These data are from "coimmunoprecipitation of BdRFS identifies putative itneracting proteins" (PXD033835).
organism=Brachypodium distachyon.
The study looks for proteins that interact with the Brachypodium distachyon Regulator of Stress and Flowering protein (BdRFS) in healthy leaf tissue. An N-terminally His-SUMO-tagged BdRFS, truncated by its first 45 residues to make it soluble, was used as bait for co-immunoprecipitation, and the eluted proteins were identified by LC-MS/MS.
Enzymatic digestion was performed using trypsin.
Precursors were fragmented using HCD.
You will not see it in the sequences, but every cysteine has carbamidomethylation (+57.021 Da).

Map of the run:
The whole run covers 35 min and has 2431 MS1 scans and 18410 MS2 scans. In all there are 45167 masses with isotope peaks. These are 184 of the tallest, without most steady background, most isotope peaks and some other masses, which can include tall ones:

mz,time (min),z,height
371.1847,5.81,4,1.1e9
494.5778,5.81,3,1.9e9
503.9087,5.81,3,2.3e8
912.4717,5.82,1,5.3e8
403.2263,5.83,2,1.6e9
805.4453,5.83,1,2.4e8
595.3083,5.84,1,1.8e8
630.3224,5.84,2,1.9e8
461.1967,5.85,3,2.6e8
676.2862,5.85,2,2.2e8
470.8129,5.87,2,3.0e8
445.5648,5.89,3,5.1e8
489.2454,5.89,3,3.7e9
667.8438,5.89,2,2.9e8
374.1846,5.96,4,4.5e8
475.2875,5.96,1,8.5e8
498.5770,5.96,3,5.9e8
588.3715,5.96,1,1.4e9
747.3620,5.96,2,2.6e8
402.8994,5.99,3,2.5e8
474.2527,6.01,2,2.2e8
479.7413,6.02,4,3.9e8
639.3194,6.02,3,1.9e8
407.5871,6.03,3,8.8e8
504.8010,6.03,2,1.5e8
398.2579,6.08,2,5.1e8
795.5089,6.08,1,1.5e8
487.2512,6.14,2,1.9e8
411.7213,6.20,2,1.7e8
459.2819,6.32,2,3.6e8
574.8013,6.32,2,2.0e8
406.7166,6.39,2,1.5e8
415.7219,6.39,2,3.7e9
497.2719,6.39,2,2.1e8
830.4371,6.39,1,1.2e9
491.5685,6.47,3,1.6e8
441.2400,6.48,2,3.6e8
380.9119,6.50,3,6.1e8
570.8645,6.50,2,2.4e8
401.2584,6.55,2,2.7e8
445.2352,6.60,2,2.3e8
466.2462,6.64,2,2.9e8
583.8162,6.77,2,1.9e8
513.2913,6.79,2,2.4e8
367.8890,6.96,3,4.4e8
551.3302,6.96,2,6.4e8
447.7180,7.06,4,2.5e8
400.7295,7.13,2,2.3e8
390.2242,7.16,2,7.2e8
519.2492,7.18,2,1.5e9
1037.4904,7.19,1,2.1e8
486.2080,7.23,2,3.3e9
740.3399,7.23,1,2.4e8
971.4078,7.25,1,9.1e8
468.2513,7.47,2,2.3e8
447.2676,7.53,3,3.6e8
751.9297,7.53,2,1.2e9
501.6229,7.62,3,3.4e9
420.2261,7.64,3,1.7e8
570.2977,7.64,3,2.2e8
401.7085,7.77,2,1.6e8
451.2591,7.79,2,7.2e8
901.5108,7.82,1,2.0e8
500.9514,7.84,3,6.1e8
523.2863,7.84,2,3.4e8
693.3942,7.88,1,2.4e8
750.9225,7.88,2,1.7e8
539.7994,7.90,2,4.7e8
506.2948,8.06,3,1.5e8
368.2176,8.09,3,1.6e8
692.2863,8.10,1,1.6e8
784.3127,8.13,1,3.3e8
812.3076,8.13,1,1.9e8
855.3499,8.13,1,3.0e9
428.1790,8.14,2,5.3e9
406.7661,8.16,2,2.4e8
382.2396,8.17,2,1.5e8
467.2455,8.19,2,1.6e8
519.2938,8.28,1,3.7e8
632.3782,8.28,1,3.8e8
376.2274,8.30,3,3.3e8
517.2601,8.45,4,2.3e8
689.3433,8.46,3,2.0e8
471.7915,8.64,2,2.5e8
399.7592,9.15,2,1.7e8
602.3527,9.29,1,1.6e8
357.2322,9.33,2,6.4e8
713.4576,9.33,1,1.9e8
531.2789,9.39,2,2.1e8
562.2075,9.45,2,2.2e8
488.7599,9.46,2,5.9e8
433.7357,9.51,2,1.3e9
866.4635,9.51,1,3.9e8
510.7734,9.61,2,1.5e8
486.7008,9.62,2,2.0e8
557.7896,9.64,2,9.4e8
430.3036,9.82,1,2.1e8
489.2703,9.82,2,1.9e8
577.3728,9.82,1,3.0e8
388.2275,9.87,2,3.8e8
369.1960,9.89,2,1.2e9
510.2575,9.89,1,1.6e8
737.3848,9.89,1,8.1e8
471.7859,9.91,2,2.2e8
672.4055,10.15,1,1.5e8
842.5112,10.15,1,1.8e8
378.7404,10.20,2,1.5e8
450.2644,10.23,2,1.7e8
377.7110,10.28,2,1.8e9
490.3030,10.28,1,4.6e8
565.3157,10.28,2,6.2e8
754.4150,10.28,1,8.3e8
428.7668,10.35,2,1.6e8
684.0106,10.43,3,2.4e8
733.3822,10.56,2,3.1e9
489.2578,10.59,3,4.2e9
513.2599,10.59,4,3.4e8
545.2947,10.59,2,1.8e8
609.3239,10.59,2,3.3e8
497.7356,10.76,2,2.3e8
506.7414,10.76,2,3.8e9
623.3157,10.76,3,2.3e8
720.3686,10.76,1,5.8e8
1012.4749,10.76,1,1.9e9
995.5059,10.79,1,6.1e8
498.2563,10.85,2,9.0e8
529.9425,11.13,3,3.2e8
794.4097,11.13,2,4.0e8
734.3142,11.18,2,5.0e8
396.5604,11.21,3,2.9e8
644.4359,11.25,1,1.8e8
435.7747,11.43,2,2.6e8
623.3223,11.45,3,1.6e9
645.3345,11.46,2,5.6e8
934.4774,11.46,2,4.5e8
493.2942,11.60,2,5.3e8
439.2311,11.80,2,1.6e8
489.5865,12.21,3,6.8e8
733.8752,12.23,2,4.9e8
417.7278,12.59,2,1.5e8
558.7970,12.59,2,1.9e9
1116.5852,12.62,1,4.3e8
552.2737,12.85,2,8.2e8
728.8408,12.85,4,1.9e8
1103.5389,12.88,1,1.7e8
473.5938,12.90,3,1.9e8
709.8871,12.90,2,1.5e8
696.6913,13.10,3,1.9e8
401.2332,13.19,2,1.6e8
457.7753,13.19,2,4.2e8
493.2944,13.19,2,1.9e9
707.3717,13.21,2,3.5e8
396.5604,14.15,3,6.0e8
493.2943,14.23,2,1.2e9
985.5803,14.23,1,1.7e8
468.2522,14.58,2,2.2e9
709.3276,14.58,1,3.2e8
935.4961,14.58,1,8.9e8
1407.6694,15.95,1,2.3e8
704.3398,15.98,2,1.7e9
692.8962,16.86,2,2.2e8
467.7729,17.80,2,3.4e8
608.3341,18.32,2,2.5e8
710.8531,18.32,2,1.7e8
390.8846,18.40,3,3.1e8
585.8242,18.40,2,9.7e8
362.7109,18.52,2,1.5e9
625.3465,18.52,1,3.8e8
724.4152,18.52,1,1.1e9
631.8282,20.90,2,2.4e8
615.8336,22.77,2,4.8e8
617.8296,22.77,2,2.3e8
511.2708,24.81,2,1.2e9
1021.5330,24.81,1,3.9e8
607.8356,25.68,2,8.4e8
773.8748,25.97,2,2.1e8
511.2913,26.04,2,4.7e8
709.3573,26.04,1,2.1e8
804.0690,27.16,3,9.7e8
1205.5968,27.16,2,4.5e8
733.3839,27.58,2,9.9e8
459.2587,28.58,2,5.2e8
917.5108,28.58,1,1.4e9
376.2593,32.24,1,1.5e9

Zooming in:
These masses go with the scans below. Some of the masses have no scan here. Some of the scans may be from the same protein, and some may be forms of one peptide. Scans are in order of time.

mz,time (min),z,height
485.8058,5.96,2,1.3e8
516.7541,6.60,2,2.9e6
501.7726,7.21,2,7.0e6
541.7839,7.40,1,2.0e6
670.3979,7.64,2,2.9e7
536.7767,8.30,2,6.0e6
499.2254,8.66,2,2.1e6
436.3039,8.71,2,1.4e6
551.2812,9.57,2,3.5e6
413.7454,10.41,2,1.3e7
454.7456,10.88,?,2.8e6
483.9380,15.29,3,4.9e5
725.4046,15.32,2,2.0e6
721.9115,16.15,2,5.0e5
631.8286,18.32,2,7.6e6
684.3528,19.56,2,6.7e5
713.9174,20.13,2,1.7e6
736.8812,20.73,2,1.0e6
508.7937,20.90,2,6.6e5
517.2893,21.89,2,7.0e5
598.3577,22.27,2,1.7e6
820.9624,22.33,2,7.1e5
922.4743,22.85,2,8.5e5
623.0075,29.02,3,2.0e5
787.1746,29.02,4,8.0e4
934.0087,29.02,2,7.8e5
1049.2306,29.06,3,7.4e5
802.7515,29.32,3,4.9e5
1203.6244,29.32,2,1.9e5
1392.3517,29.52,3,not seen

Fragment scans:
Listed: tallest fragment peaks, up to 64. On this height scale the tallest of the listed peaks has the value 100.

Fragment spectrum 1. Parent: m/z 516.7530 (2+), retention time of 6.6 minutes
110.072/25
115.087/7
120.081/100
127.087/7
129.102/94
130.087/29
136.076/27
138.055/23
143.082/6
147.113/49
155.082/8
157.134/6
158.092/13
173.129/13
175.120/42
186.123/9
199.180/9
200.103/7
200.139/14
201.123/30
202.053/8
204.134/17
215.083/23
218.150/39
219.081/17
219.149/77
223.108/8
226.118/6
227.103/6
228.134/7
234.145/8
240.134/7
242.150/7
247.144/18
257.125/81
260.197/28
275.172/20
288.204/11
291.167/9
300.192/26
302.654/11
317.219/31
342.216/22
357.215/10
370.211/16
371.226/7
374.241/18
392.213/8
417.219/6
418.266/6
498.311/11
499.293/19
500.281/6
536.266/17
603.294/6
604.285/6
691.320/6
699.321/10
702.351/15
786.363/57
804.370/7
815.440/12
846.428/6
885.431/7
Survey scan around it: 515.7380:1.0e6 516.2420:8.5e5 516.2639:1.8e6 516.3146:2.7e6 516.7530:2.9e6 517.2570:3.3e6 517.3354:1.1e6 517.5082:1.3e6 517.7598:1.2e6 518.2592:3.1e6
Call: FVSYGSTGSK (confident, 99%)
Source protein: Argininosuccinate lyase (LOC100828562, I1H694)
Peak assignments: 147.113: y1 | 234.145: y2 | 291.167: y3 | 392.213: y4 | 536.266: y6 | 786.363: y8 | 885.431: y9 | 247.144: b2 | 129.102: y1-H2O | 130.087: y1-NH3 | 219.149: a2 | 120.081: F immonium | 136.076: Y immonium

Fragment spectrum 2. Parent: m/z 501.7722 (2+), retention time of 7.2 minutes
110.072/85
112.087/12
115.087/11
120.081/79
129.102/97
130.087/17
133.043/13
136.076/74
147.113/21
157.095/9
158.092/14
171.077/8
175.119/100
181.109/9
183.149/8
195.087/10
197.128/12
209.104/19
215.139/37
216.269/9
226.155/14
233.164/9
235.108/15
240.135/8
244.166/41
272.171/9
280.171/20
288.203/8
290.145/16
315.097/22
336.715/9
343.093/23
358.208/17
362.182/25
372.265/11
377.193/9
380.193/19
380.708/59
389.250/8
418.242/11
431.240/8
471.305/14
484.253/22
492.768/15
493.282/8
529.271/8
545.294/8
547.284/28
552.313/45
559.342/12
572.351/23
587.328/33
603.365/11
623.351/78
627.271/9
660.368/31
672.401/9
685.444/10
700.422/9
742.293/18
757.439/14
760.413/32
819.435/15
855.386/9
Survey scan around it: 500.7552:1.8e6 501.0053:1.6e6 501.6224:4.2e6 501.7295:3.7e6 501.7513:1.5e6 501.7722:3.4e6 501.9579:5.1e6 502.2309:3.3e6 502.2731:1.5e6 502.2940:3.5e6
Call: EIHAYLTR (confident, 98%)
Source protein: Proteasome subunit beta (LOC100831784, I1IRU0)
Peak assignments: 175.119: y1 | 389.250: y3 | 552.313: y4 | 623.351: y5 | 760.413: y6 | 380.708: y6^2+ | 380.193: b3 | 158.092: y1-NH3 | 362.182: b3-H2O | 215.139: a2 | 492.768: p-H2O^2+ | 181.109: int HA-CO | 209.104: int HA | 235.108: int AY | 110.072: H immonium | 112.087: R-NH3 immonium | 136.076: Y immonium

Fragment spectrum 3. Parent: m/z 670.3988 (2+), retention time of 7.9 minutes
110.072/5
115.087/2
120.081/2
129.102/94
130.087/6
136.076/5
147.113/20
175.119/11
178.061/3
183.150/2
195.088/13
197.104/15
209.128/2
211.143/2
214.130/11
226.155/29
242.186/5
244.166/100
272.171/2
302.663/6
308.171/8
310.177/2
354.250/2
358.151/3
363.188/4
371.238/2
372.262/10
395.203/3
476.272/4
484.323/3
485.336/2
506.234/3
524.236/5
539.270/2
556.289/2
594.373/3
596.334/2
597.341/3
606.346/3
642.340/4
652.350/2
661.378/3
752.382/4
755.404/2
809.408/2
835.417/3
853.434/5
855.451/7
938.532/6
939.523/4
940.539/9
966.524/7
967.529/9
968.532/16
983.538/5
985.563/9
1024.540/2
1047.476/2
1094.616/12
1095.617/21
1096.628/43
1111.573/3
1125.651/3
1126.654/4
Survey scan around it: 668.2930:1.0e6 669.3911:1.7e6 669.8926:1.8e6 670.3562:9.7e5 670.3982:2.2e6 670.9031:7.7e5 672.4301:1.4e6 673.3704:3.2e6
Call: not identified

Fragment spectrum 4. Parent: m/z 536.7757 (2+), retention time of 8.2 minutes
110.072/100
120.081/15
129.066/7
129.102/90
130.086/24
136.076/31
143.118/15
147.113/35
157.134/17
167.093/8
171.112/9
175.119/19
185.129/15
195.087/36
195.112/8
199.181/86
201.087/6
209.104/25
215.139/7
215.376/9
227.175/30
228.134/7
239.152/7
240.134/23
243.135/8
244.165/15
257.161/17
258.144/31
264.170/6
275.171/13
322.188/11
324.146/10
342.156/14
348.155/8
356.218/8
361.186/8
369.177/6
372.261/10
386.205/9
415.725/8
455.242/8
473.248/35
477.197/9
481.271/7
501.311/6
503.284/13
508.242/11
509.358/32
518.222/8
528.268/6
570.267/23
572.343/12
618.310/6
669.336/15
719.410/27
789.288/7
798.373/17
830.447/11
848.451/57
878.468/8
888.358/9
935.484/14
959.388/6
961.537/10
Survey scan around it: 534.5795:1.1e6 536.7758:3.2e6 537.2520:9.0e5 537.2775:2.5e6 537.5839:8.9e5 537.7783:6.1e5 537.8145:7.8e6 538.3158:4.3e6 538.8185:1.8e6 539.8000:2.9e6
Call: HGFIDVEQK (confident, 99%)
Source protein: Serine aminopeptidase S33 domain-containing protein (LOC100836589, A0A0Q3HK85)
Peak assignments: 147.113: y1 | 275.171: y2 | 503.284: y4 | 618.310: y5 | 878.468: y7 | 935.484: y8 | 195.087: b2 | 342.156: b3 | 455.242: b4 | 570.267: b5 | 669.336: b6 | 798.373: b7 | 129.102: y1-H2O | 130.086: y1-NH3 | 257.161: y2-H2O | 258.144: y2-NH3 | 386.205: y3-H2O | 324.146: b3-H2O | 167.093: a2 | 110.072: H immonium | 120.081: F immonium

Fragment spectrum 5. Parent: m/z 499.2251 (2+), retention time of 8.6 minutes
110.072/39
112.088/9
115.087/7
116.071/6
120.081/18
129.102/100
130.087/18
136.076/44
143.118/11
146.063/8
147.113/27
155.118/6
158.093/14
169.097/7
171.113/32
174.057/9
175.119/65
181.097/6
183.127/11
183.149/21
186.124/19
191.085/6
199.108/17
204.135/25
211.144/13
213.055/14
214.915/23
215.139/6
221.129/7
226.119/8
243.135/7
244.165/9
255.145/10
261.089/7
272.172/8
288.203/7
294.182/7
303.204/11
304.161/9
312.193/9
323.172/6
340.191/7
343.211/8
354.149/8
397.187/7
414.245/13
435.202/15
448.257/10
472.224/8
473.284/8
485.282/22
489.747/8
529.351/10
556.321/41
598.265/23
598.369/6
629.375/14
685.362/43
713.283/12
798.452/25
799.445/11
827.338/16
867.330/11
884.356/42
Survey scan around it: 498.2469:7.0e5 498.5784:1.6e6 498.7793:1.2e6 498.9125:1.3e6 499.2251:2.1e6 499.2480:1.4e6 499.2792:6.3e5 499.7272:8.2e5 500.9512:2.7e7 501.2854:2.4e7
Call: LGNDYMER (confident, 99%)
Source protein: Serine aminopeptidase S33 domain-containing protein (LOC100836589, A0A0Q3HK85)
Peak assignments: 175.119: y1 | 304.161: y2 | 435.202: y3 | 598.265: y4 | 827.338: y6 | 884.356: y7 | 171.113: b2 | 158.093: y1-NH3 | 867.330: y7-NH3 | 143.118: a2 | 112.088: R-NH3 immonium | 136.076: Y immonium

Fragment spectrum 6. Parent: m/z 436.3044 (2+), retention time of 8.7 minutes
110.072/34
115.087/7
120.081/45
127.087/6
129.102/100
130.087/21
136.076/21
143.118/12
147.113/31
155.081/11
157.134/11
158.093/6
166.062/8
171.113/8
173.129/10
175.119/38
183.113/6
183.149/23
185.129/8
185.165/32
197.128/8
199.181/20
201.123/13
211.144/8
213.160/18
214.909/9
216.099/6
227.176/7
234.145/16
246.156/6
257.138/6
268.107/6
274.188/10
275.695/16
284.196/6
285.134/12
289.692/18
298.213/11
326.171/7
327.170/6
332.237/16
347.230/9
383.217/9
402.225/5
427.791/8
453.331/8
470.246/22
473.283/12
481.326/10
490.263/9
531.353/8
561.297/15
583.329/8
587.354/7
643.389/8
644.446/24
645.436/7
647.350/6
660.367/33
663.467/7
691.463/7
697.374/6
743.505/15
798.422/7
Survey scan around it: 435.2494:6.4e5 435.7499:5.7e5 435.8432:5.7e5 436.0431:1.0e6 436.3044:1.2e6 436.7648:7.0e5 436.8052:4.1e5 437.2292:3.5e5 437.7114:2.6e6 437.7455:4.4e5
Call: KVLALLSK (confident, 99%)
Source protein: valine--tRNA ligase (LOC100833141, I1H3J7)
Peak assignments: 147.113: y1 | 234.145: y2 | 347.230: y3 | 531.353: y5 | 743.505: y7 | 129.102: y1-H2O | 130.087: y1-NH3 | 211.144: b2-NH3 | 427.791: p-NH3^2+

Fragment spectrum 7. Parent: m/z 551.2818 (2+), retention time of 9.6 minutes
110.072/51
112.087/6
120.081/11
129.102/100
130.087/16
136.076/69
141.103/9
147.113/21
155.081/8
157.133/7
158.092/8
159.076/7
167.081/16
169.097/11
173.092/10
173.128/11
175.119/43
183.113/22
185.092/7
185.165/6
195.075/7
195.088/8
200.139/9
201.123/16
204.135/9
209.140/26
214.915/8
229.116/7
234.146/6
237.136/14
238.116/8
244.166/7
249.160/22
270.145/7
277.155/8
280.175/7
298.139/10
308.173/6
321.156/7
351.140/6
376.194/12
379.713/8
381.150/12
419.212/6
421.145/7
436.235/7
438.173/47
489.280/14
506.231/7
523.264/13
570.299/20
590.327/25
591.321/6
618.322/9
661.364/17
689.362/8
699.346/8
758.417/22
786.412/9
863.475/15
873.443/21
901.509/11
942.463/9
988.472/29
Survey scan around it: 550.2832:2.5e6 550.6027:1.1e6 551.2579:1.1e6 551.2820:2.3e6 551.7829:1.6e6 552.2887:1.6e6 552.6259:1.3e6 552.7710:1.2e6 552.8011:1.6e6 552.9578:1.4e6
Call: unassigned

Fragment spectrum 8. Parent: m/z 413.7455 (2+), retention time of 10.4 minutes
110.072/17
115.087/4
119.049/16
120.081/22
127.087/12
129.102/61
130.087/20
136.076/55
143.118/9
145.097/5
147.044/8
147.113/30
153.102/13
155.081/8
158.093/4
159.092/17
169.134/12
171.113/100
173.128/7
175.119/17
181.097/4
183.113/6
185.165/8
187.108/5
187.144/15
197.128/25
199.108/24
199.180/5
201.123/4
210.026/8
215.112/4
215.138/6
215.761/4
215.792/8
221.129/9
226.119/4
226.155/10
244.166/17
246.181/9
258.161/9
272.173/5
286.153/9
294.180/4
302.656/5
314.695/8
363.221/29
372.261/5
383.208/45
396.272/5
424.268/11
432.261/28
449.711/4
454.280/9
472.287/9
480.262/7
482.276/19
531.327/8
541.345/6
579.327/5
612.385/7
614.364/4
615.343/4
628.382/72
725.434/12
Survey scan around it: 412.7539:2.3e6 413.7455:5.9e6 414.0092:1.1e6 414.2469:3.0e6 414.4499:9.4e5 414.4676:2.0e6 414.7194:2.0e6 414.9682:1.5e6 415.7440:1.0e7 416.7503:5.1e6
Call: TPPVWVK (confident, 99%)
Source protein: Small ribosomal subunit protein uS15 N-terminal domain-containing protein (LOC100839929, I1I0I5)
Peak assignments: 147.113: y1 | 246.181: y2 | 432.261: y3 | 531.327: y4 | 628.382: y5 | 314.695: y5^2+ | 725.434: y6 | 363.221: y6^2+ | 199.108: b2 | 129.102: y1-H2O | 130.087: y1-NH3 | 181.097: b2-H2O | 171.113: a2 | 294.180: int PPV | 383.208: int PVW | 480.262: int PPVW | 482.276: int PVWV | 579.327: int PPVWV | 159.092: W immonium

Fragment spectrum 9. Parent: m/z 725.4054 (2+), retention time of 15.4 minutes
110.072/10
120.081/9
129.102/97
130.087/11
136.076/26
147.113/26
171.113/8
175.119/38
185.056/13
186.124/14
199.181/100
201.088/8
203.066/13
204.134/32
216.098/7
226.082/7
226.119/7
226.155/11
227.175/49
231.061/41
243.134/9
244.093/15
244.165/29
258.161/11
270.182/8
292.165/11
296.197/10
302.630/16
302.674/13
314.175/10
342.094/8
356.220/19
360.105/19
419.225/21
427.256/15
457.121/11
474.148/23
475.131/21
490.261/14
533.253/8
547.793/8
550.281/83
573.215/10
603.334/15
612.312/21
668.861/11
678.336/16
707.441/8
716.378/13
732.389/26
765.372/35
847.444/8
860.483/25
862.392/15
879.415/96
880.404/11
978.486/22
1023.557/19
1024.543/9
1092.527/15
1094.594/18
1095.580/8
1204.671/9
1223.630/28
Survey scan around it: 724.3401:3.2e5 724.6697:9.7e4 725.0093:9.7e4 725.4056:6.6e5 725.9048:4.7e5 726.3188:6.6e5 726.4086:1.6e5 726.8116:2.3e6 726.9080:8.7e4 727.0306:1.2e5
Call: LIEAYKELASQGK (confident, 99%)
Source protein: protein-disulfide reductase (LOC100841918, I1GT10)
Peak assignments: 147.113: y1 | 204.134: y2 | 419.225: y4 | 490.261: y5 | 732.389: y7 | 860.483: y8 | 1023.557: y9 | 1094.594: y10 | 547.793: y10^2+ | 1223.630: y11 | 612.312: y11^2+ | 668.861: y12^2+ | 227.175: b2 | 356.220: b3 | 427.256: b4 | 129.102: y1-H2O | 130.087: y1-NH3 | 186.124: y2-H2O | 199.181: a2 | 136.076: Y immonium
Likely co-fragmented peptide: DDENVNSQPFMR, charge 2, m/z 726.32; its peaks: 175.119: y1 | 231.061: b2 | 360.105: b3 | 474.148: b4 | 550.281: y4 | 573.215: b5 | 678.336: y5 | 765.372: y6 | 879.415: y7 | 978.486: y8 | 1092.527: y9

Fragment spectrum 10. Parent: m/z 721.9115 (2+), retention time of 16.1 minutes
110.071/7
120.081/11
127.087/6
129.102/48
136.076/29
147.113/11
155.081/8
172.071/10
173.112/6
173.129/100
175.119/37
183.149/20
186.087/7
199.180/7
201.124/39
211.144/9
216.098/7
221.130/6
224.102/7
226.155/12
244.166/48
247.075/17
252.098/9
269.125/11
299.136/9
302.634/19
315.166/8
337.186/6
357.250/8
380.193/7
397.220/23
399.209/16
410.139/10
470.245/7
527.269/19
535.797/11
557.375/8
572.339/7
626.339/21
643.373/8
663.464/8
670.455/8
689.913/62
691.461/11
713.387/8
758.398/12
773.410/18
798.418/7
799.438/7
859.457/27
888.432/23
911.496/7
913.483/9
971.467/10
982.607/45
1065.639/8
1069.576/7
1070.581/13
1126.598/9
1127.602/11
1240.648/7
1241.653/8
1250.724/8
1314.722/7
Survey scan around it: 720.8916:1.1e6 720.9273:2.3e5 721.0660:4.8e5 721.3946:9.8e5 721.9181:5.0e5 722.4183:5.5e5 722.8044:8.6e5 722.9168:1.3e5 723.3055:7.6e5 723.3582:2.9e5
Call: KGQM[Oxidation]PSQIGVLLR (probable, 90%)
Source protein: Small ribosomal subunit protein uS15 N-terminal domain-containing protein (LOC100839929, I1I0I5)
Peak assignments: 175.119: y1 | 557.375: y5 | 982.607: y9 | 1314.722: y12 | 1065.639: y10-CH4SO | 1250.724: y12-CH4SO | 397.220: b4-CH4SO | 626.339: b12-NH3^2+ | 689.913: p-CH4SO^2+
Likely co-fragmented peptide: MDYM[Oxidation]DFVQSHR, charge 2, m/z 722.80; its peaks: 247.075: b2 | 399.209: y3 | 410.139: b3 | 527.269: y4 | 773.410: y6 | 888.432: y7

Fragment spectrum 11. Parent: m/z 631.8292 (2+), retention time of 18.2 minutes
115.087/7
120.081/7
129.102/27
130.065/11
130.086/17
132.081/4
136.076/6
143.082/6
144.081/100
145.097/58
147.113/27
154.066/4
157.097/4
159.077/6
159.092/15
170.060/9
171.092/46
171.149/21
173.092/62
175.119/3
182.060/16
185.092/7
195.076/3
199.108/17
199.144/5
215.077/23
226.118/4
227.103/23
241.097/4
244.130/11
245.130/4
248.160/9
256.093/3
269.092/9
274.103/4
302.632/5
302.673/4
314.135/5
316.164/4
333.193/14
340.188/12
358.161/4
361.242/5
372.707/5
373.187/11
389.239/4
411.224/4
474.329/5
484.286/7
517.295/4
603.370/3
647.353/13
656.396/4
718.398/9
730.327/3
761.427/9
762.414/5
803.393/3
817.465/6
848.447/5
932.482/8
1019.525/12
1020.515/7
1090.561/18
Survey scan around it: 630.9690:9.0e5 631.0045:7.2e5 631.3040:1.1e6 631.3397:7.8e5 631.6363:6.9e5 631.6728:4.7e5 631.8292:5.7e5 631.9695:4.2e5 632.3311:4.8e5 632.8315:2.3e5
Call: TAASDVDELITK (confident, 99%)
Source protein: Small ribosomal subunit protein uS15 N-terminal domain-containing protein (LOC100839929, I1I0I5)
Peak assignments: 147.113: y1 | 248.160: y2 | 361.242: y3 | 474.329: y4 | 603.370: y5 | 718.398: y6 | 817.465: y7 | 1019.525: y9 | 1090.561: y10 | 173.092: b2 | 244.130: b3 | 129.102: y1-H2O | 130.086: y1-NH3 | 226.118: b3-H2O | 145.097: a2 | 256.093: int ASD-H2O | 274.103: int ASD | 358.161: int DEL
Likely co-fragmented peptide: VVERYPPTTSPFQIEK, charge 3, m/z 631.01; its peaks: 199.144: b2 | 389.239: y3 | 484.286: b4 | 517.295: y4 | 647.353: b5 | 848.447: y7

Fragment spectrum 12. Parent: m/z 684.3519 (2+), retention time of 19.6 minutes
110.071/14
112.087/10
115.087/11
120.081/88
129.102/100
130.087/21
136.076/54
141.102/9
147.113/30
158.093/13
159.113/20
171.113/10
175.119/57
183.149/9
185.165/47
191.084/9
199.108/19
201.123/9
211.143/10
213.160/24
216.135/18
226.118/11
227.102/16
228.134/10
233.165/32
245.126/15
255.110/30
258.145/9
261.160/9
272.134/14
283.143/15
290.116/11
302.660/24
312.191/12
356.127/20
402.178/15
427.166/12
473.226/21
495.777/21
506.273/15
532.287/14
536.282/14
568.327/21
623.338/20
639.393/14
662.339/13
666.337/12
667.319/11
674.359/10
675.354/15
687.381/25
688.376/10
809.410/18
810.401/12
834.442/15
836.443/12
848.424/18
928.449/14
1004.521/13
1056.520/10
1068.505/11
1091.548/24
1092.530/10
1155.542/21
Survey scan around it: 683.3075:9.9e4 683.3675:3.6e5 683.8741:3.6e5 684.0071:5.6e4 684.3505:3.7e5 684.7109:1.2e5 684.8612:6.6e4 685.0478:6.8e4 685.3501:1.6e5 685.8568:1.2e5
Call: VLSGYNDIIM[Oxidation]AR (probable, 90%)
Source protein: ornithine carbamoyltransferase (LOC100846818, I1ID02)
Peak assignments: 175.119: y1 | 506.273: y4 | 848.424: y7 | 1068.505: y9 | 1155.542: y10 | 213.160: b2 | 158.093: y1-NH3 | 1091.548: y10-CH4SO | 185.165: a2 | 675.354: p-H2O^2+ | 258.145: int LSG | 112.087: R-NH3 immonium | 136.076: Y immonium

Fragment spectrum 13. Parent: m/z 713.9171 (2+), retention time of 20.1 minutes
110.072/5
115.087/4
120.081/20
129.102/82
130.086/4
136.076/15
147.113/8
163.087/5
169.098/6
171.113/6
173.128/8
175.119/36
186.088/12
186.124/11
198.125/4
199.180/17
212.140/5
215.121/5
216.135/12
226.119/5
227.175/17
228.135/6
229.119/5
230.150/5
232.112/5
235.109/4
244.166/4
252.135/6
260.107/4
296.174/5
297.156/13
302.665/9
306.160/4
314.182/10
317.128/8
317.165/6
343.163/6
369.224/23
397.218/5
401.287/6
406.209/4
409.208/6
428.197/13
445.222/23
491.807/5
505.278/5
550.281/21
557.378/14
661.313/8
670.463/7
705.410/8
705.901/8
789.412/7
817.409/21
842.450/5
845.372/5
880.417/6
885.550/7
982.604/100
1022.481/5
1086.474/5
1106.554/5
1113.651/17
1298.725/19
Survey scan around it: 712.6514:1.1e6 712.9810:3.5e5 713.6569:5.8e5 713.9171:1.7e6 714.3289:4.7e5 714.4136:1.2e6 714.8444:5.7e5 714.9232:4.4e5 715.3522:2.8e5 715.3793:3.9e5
Compared with scan 10, this peptide measures about 15.99 Da lighter. Shared peaks include that scan's y1, y5 and y9. Shifted by that mass: scan 10's y12 to 1298.725.
Call: KGQMPSQIGVLLR (confident, 99%)
Source protein: Small ribosomal subunit protein uS15 N-terminal domain-containing protein (LOC100839929, I1I0I5)
Peak assignments: 175.119: y1 | 401.287: y3 | 557.378: y5 | 670.463: y6 | 885.550: y8 | 982.604: y9 | 491.807: y9^2+ | 1113.651: y10 | 1298.725: y12 | 186.124: b2 | 314.182: b3 | 445.222: b4 | 169.098: b2-NH3 | 296.174: b3-H2O | 297.156: b3-NH3 | 428.197: b4-NH3 | 171.113: int IG | 186.088: int GQ | 199.180: int LL-CO | 227.175: int LL | 232.112: int QM-CO | 260.107: int QM | 317.128: int GQM

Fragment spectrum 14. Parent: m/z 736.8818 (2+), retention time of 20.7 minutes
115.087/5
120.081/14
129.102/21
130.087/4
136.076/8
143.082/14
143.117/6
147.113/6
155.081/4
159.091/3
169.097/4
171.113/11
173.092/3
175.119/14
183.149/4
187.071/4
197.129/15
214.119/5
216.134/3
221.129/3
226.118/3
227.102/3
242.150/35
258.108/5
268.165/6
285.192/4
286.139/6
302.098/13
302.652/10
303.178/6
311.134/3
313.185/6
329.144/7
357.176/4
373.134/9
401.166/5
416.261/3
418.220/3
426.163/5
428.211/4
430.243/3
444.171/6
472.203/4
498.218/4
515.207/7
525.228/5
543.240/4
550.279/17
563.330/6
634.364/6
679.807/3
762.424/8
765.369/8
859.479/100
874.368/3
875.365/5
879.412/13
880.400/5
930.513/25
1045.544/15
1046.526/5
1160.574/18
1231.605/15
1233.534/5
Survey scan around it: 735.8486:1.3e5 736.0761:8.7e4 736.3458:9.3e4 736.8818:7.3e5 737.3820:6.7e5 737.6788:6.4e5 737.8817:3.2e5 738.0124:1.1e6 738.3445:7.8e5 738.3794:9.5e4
Call: AAVADDAPGAAFLGAR (confident, 99%)
Source protein: galactinol--sucrose galactosyltransferase (LOC100840285, A0A2K2CH03)
Peak assignments: 175.119: y1 | 303.178: y3 | 416.261: y4 | 563.330: y5 | 634.364: y6 | 762.424: y8 | 859.479: y9 | 430.243: y9^2+ | 930.513: y10 | 1045.544: y11 | 1160.574: y12 | 1231.605: y13 | 143.082: b2 | 242.150: b3 | 313.185: b4 | 428.211: b5 | 543.240: b6 | 525.228: b6-H2O | 115.087: a2 | 285.192: a4 | 143.117: int AV-CO | 155.081: int PG | 169.097: int AP | 171.113: int AV | 187.071: int AD | 226.118: int APG | 286.139: int VAD | 302.098: int ADD | 357.176: int AVAD | 373.134: int ADDA | 401.166: int VADD | 120.081: F immonium

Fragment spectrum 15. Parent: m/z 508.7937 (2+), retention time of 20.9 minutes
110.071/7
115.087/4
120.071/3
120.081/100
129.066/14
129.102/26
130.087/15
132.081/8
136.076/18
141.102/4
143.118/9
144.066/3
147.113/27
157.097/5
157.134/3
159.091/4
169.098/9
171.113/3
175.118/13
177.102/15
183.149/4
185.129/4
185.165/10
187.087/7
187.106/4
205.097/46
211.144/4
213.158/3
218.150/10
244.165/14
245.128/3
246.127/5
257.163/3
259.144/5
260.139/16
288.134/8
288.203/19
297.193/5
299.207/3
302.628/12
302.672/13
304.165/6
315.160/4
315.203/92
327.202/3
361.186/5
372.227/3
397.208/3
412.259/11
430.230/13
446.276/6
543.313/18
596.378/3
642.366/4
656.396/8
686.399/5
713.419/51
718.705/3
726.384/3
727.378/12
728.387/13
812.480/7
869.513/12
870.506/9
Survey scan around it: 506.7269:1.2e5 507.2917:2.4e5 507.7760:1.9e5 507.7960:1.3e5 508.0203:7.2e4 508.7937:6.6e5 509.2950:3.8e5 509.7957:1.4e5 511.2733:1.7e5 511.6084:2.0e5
Call: FGVGIIDPAK (confident, 99%)
Source protein: galactinol--sucrose galactosyltransferase (LOC100840285, A0A2K2CH03)
Peak assignments: 147.113: y1 | 218.150: y2 | 315.203: y3 | 430.230: y4 | 543.313: y5 | 656.396: y6 | 713.419: y7 | 812.480: y8 | 869.513: y9 | 205.097: b2 | 304.165: b3 | 361.186: b4 | 129.102: y1-H2O | 130.087: y1-NH3 | 297.193: y3-H2O | 187.087: b2-H2O | 177.102: a2 | 141.102: int PA-CO | 143.118: int GI-CO | 157.097: int GV | 169.098: int PA | 171.113: int GI | 327.202: int GVGI | 397.208: int IDPA | 120.081: F immonium

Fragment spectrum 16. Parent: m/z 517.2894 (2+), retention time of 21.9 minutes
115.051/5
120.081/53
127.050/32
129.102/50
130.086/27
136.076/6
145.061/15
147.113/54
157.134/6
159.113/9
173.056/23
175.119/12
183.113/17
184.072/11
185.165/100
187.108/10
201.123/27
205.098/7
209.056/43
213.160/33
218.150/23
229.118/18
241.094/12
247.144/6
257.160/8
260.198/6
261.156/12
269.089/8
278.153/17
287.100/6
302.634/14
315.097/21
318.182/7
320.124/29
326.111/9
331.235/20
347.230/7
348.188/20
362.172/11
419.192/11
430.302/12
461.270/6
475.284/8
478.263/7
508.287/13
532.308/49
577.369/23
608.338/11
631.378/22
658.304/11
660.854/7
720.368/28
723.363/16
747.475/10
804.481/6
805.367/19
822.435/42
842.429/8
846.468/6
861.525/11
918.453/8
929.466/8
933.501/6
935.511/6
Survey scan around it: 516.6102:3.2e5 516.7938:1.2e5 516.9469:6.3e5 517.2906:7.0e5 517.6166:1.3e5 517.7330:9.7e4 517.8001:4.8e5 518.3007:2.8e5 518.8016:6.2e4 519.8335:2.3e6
Call: GDGGGLFVLAK (confident, 99%)
Source protein: Plastid lipid-associated protein/fibrillin conserved domain-containing protein (LOC100840444, I1I6H9)
Peak assignments: 147.113: y1 | 218.150: y2 | 331.235: y3 | 430.302: y4 | 577.369: y5 | 747.475: y7 | 861.525: y9 | 173.056: b2 | 287.100: b4 | 129.102: y1-H2O | 130.086: y1-NH3 | 201.123: y2-NH3 | 269.089: b4-H2O | 326.111: b5-H2O | 145.061: a2 | 508.287: p-H2O^2+ | 318.182: int GLF | 120.081: F immonium

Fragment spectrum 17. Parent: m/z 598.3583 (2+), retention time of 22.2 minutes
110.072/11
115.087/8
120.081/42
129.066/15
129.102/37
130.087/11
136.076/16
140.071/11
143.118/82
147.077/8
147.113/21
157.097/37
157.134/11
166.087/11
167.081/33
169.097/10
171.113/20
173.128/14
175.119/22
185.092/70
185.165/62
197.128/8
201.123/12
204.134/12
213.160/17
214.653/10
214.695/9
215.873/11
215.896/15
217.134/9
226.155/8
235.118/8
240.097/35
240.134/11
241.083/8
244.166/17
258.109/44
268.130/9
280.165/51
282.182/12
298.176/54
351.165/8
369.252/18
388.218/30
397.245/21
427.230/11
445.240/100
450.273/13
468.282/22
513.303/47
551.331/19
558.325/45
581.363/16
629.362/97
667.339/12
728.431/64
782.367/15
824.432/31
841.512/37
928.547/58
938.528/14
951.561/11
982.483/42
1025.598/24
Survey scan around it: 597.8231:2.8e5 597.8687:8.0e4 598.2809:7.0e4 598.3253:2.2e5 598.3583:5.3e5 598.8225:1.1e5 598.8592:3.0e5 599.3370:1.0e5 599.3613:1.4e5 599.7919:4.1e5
Call: GIPSLVAIGPSGK (confident, 99%)
Source protein: protein-disulfide reductase (LOC100841918, I1GT10)
Peak assignments: 147.113: y1 | 204.134: y2 | 388.218: y4 | 445.240: y5 | 558.325: y6 | 629.362: y7 | 728.431: y8 | 841.512: y9 | 928.547: y10 | 1025.598: y11 | 513.303: y11^2+ | 171.113: b2 | 468.282: b5 | 129.102: y1-H2O | 130.087: y1-NH3 | 427.230: y5-H2O | 450.273: b5-H2O | 143.118: a2 | 157.097: int PS-CO | 167.081: int PS-H2O | 173.128: int SL-CO | 185.092: int PS | 185.165: int LV-CO | 201.123: int SL | 213.160: int LV | 280.165: int IPS-H2O | 298.176: int IPS | 397.245: int PSLV | 581.363: int PSLVAI

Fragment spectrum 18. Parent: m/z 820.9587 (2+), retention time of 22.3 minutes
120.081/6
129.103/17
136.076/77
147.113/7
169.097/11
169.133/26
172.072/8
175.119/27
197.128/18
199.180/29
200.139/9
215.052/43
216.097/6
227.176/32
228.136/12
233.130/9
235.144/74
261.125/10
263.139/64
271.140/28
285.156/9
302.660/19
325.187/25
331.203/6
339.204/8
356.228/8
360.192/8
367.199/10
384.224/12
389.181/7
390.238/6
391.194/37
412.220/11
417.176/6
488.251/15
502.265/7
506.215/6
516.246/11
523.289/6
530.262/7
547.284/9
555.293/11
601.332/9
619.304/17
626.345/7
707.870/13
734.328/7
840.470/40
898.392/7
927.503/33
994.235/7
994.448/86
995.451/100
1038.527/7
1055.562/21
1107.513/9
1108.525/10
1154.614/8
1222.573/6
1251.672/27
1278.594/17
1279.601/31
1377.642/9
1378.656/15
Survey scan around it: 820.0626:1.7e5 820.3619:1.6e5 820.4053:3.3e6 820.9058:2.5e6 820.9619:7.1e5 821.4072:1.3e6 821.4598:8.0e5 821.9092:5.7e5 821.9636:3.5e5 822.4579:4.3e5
Call: LIYPVQSPGNVANLR (confident, 99%)
Source protein: galactinol--sucrose galactosyltransferase (LOC100840285, A0A2K2CH03)
Peak assignments: 175.119: y1 | 840.470: y8 | 927.503: y9 | 1055.562: y10 | 1251.672: y12 | 626.345: y12^2+ | 707.870: y13^2+ | 227.176: b2 | 390.238: b3 | 412.220: y8-NH3^2+ | 1038.527: y10-NH3 | 199.180: a2 | 271.140: int GNV | 285.156: int NVA | 325.187: int PVQ | 360.192: int YPV | 488.251: int YPVQ | 136.076: Y immonium

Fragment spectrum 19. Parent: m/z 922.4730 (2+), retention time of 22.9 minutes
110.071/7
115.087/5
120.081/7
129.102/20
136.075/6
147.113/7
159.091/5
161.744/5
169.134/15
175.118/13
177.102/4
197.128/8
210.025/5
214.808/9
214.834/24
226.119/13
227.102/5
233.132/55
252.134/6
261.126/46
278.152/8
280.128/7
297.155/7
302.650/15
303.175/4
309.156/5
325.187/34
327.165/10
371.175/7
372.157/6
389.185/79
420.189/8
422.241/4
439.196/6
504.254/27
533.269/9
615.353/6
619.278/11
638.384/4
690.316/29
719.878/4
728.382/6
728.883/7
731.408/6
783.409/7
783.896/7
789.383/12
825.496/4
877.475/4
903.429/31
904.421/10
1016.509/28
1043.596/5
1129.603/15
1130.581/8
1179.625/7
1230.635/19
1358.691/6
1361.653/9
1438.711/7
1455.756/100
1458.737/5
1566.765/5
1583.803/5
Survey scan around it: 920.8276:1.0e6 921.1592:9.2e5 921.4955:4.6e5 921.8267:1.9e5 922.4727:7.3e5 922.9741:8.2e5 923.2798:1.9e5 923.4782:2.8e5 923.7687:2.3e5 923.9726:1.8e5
Call: M[Oxidation]IQPQTLLNVADNSGAR (confident, 99%)
Source protein: Large ribosomal subunit protein uL14c (rpl14, B3TN86)
Peak assignments: 175.118: y1 | 303.175: y3 | 504.254: y5 | 619.278: y6 | 690.316: y7 | 789.383: y8 | 903.429: y9 | 1016.509: y10 | 1129.603: y11 | 1230.635: y12 | 1358.691: y13 | 1455.756: y14 | 728.382: y14^2+ | 1583.803: y15 | 261.126: b2 | 389.185: b3 | 1438.711: y14-NH3 | 719.878: y14-NH3^2+ | 1566.765: y15-NH3 | 783.409: y15-H2O^2+ | 783.896: y15-NH3^2+ | 197.128: b2-CH4SO | 325.187: b3-CH4SO | 371.175: b3-H2O | 372.157: b3-NH3 | 422.241: b4-CH4SO | 233.132: a2 | 226.119: int QP | 309.156: int PQT-H2O | 327.165: int PQT | 728.883: y14^2+ 13C

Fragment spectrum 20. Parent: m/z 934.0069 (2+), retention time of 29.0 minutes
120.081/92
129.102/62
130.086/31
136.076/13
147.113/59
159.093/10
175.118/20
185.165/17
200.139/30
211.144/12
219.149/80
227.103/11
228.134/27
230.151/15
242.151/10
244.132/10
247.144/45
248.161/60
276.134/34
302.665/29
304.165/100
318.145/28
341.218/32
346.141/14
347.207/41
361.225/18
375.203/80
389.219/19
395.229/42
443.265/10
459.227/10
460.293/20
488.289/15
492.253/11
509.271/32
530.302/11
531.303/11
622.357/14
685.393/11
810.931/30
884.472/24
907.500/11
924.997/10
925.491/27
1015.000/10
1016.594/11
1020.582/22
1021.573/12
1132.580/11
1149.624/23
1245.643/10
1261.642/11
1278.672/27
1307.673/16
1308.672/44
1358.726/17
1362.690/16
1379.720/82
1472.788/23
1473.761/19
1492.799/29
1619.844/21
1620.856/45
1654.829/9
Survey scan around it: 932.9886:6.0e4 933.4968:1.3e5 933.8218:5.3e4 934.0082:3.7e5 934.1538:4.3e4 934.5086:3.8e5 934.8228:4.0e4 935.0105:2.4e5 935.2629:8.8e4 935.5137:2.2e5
Call: VFGAITEELRELNFTK (confident, 99%)
Source protein: Large ribosomal subunit protein uL14c (rpl14, B3TN86)
Peak assignments: 147.113: y1 | 248.161: y2 | 395.229: y3 | 509.271: y4 | 622.357: y5 | 907.500: y7 | 1020.582: y8 | 1149.624: y9 | 1278.672: y10 | 1379.720: y11 | 1492.799: y12 | 1620.856: y14 | 810.931: y14^2+ | 884.472: y15^2+ | 247.144: b2 | 304.165: b3 | 375.203: b4 | 488.289: b5 | 1245.643: b11 | 1358.726: b12 | 1472.788: b13 | 1619.844: b14 | 129.102: y1-H2O | 130.086: y1-NH3 | 230.151: y2-H2O | 1261.642: y10-NH3 | 1362.690: y11-NH3 | 219.149: a2 | 347.207: a4 | 460.293: a5 | 924.997: p-H2O^2+ | 925.491: p-NH3^2+ | 200.139: int LN-CO | 228.134: int LN | 242.151: int GAI | 276.134: int FGA | 389.219: int FGAI | 120.081: F immonium

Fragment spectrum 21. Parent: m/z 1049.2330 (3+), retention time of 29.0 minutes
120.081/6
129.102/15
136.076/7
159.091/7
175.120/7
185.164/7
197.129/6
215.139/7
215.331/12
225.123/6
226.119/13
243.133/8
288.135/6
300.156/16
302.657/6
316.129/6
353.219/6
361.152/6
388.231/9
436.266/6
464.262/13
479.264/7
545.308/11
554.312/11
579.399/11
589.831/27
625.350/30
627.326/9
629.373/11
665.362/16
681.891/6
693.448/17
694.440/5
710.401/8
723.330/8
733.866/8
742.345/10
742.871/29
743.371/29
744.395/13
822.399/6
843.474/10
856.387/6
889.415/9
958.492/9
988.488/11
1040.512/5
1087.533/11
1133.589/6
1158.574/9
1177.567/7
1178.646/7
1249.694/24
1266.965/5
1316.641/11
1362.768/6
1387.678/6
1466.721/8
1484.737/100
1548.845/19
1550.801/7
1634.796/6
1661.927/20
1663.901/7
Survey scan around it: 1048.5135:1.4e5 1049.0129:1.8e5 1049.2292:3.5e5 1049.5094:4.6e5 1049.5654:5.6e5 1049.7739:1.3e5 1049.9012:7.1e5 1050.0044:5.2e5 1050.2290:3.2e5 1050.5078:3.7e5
Call: RLPVINPSTEAAIGEIPAGTAEDVDAAVAAAR (probable, 90%)
Source protein: betaine-aldehyde dehydrogenase (LOC100845613, I1I751)
Peak assignments: 175.120: y1 | 388.231: y4 | 629.373: y7 | 744.395: y8 | 843.474: y9 | 958.492: y10 | 1087.533: y11 | 1158.574: y12 | 1316.641: y14 | 1387.678: y15 | 1484.737: y16 | 742.871: y16^2+ | 579.399: b5 | 693.448: b6 | 554.312: b10^2+ | 1178.646: b11 | 589.831: b11^2+ | 1249.694: b12 | 625.350: b12^2+ | 1362.768: b13 | 681.891: b13^2+ | 710.401: b14^2+ | 1548.845: b15 | 1661.927: b16 | 1466.721: y16-H2O | 733.866: y16-H2O^2+ | 545.308: b10-H2O^2+ | 197.129: int PV | 215.139: int EI-CO | 225.123: int EI-H2O | 226.119: int PAG | 243.133: int EI | 300.156: int IGE | 743.371: y16^2+ 13C

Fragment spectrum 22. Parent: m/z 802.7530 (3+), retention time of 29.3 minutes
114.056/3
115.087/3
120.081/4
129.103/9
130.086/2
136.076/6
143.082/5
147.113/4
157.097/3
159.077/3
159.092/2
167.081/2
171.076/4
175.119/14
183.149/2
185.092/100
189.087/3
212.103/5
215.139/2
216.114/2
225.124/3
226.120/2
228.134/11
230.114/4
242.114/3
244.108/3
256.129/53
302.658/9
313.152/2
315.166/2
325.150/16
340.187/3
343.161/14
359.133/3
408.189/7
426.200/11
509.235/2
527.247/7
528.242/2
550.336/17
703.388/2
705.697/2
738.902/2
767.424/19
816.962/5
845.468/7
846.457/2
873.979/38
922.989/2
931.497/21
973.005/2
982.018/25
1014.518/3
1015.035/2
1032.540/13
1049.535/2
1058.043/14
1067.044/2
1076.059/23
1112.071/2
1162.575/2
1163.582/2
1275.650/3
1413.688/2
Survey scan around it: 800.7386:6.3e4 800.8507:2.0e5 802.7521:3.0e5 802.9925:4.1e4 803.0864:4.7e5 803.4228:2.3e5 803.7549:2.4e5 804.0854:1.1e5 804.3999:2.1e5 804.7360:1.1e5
Call: [Acetyl]-AAASTTDGGVGAILTAGERDYLVR (confident, 99%)
Source protein: protein-disulfide reductase (LOC100841918, I1GT10)
Peak assignments: 175.119: y1 | 550.336: y4 | 703.388: y12^2+ | 767.424: y14^2+ | 816.962: y15^2+ | 845.468: y16^2+ | 873.979: y17^2+ | 931.497: y18^2+ | 982.018: y19^2+ | 1032.540: y20^2+ | 1076.059: y21^2+ | 114.056: b1 | 185.092: b2 | 256.129: b3 | 343.161: b4 | 1162.575: y10-NH3 | 922.989: y18-NH3^2+ | 973.005: y19-H2O^2+ | 167.081: b2-H2O | 325.150: b4-H2O | 426.200: b5-H2O | 527.247: b6-H2O | 157.097: a2 | 228.134: a3 | 315.166: a4 | 115.087: int AA-CO | 143.082: int AA | 159.077: int AS | 171.076: int ST-H2O | 189.087: int ST | 212.103: int AAS-H2O | 215.139: int LT | 230.114: int AAS | 136.076: Y immonium | 1163.582: y10-NH3 13C

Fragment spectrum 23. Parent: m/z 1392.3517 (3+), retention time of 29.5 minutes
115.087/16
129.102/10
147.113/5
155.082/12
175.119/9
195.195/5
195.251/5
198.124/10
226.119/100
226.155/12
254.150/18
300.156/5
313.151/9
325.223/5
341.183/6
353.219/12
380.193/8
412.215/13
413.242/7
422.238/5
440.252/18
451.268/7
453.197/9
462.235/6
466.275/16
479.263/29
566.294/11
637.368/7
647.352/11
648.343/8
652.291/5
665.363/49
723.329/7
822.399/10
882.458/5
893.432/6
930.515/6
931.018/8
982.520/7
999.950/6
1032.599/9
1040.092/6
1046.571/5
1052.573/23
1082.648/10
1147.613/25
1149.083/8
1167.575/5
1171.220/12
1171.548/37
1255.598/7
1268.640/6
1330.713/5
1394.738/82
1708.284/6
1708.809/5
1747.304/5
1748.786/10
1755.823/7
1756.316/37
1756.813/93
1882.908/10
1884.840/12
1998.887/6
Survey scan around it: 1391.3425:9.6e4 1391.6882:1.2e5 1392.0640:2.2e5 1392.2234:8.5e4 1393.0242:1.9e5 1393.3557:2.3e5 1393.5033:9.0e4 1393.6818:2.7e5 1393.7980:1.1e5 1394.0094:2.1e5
Call: unassigned

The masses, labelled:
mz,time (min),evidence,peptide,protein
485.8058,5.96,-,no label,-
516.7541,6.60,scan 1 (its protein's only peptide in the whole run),FVSYGSTGSK,Argininosuccinate lyase (I1H694) (rests on one peptide)
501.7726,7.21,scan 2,EIHAYLTR,Proteasome subunit beta (I1IRU0)
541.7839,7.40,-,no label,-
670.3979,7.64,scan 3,no label,-
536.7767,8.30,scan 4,HGFIDVEQK,Serine aminopeptidase S33 domain-containing protein (A0A0Q3HK85)
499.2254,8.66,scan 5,LGNDYMER,Serine aminopeptidase S33 domain-containing protein (A0A0Q3HK85)
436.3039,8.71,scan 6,KVLALLSK,valine--tRNA ligase (I1H3J7)
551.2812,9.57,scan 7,no label,-
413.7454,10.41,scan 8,TPPVWVK,Small ribosomal subunit protein uS15 N-terminal domain-containing protein (I1I0I5)
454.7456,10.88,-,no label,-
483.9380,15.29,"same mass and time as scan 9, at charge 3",LIEAYKELASQGK,protein-disulfide reductase (I1GT10)
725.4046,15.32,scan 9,LIEAYKELASQGK,protein-disulfide reductase (I1GT10)
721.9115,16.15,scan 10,KGQM[Oxidation]PSQIGVLLR,Small ribosomal subunit protein uS15 N-terminal domain-containing protein (I1I0I5)
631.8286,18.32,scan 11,TAASDVDELITK,Small ribosomal subunit protein uS15 N-terminal domain-containing protein (I1I0I5)
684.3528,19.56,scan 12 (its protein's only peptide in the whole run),VLSGYNDIIM[Oxidation]AR,ornithine carbamoyltransferase (I1ID02) (rests on one peptide)
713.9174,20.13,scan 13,KGQMPSQIGVLLR,Small ribosomal subunit protein uS15 N-terminal domain-containing protein (I1I0I5)
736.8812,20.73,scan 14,AAVADDAPGAAFLGAR,galactinol--sucrose galactosyltransferase (A0A2K2CH03)
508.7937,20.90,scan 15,FGVGIIDPAK,galactinol--sucrose galactosyltransferase (A0A2K2CH03)
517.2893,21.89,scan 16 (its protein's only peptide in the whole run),GDGGGLFVLAK,Plastid lipid-associated protein/fibrillin conserved domain-containing protein (I1I6H9) (rests on one peptide)
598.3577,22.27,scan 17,GIPSLVAIGPSGK,protein-disulfide reductase (I1GT10)
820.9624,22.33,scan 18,LIYPVQSPGNVANLR,galactinol--sucrose galactosyltransferase (A0A2K2CH03)
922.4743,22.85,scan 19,M[Oxidation]IQPQTLLNVADNSGAR,rpl14
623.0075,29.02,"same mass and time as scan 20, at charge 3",VFGAITEELRELNFTK,rpl14
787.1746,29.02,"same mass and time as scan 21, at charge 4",RLPVINPSTEAAIGEIPAGTAEDVDAAVAAAR,betaine-aldehyde dehydrogenase (I1I751)
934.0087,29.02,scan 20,VFGAITEELRELNFTK,rpl14
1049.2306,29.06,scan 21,RLPVINPSTEAAIGEIPAGTAEDVDAAVAAAR,betaine-aldehyde dehydrogenase (I1I751)
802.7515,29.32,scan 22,[Acetyl]-AAASTTDGGVGAILTAGERDYLVR,protein-disulfide reductase (I1GT10)
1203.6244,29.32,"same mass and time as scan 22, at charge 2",[Acetyl]-AAASTTDGGVGAILTAGERDYLVR,protein-disulfide reductase (I1GT10)
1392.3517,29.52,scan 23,no label,-

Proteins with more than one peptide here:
- Scans 4 and 5: 2 peptides of Serine aminopeptidase S33 domain-containing protein (LOC100836589, A0A0Q3HK85). These scans cover residues 250-257 and 261-269 of its 359 residues.
- Scans 8, 10, 11 and 13: 3 peptides of Small ribosomal subunit protein uS15 N-terminal domain-containing protein (LOC100839929, I1I0I5). These scans cover residues 21-39 and 43-55 of its 151 residues.
- Scans 9, 17 and 22: 3 peptides of protein-disulfide reductase (LOC100841918, I1GT10). These scans cover residues 2-25, 60-72 and 443-455 of its 577 residues.
- Scans 14, 15 and 18: 3 peptides of galactinol--sucrose galactosyltransferase (LOC100840285, A0A2K2CH03). These scans cover residues 108-123, 395-409 and 419-428 of its 817 residues.
- Scans 19 and 20: 2 peptides of Large ribosomal subunit protein uL14c (rpl14, B3TN86). These scans cover residues 1-17 and 99-114 of its 123 residues.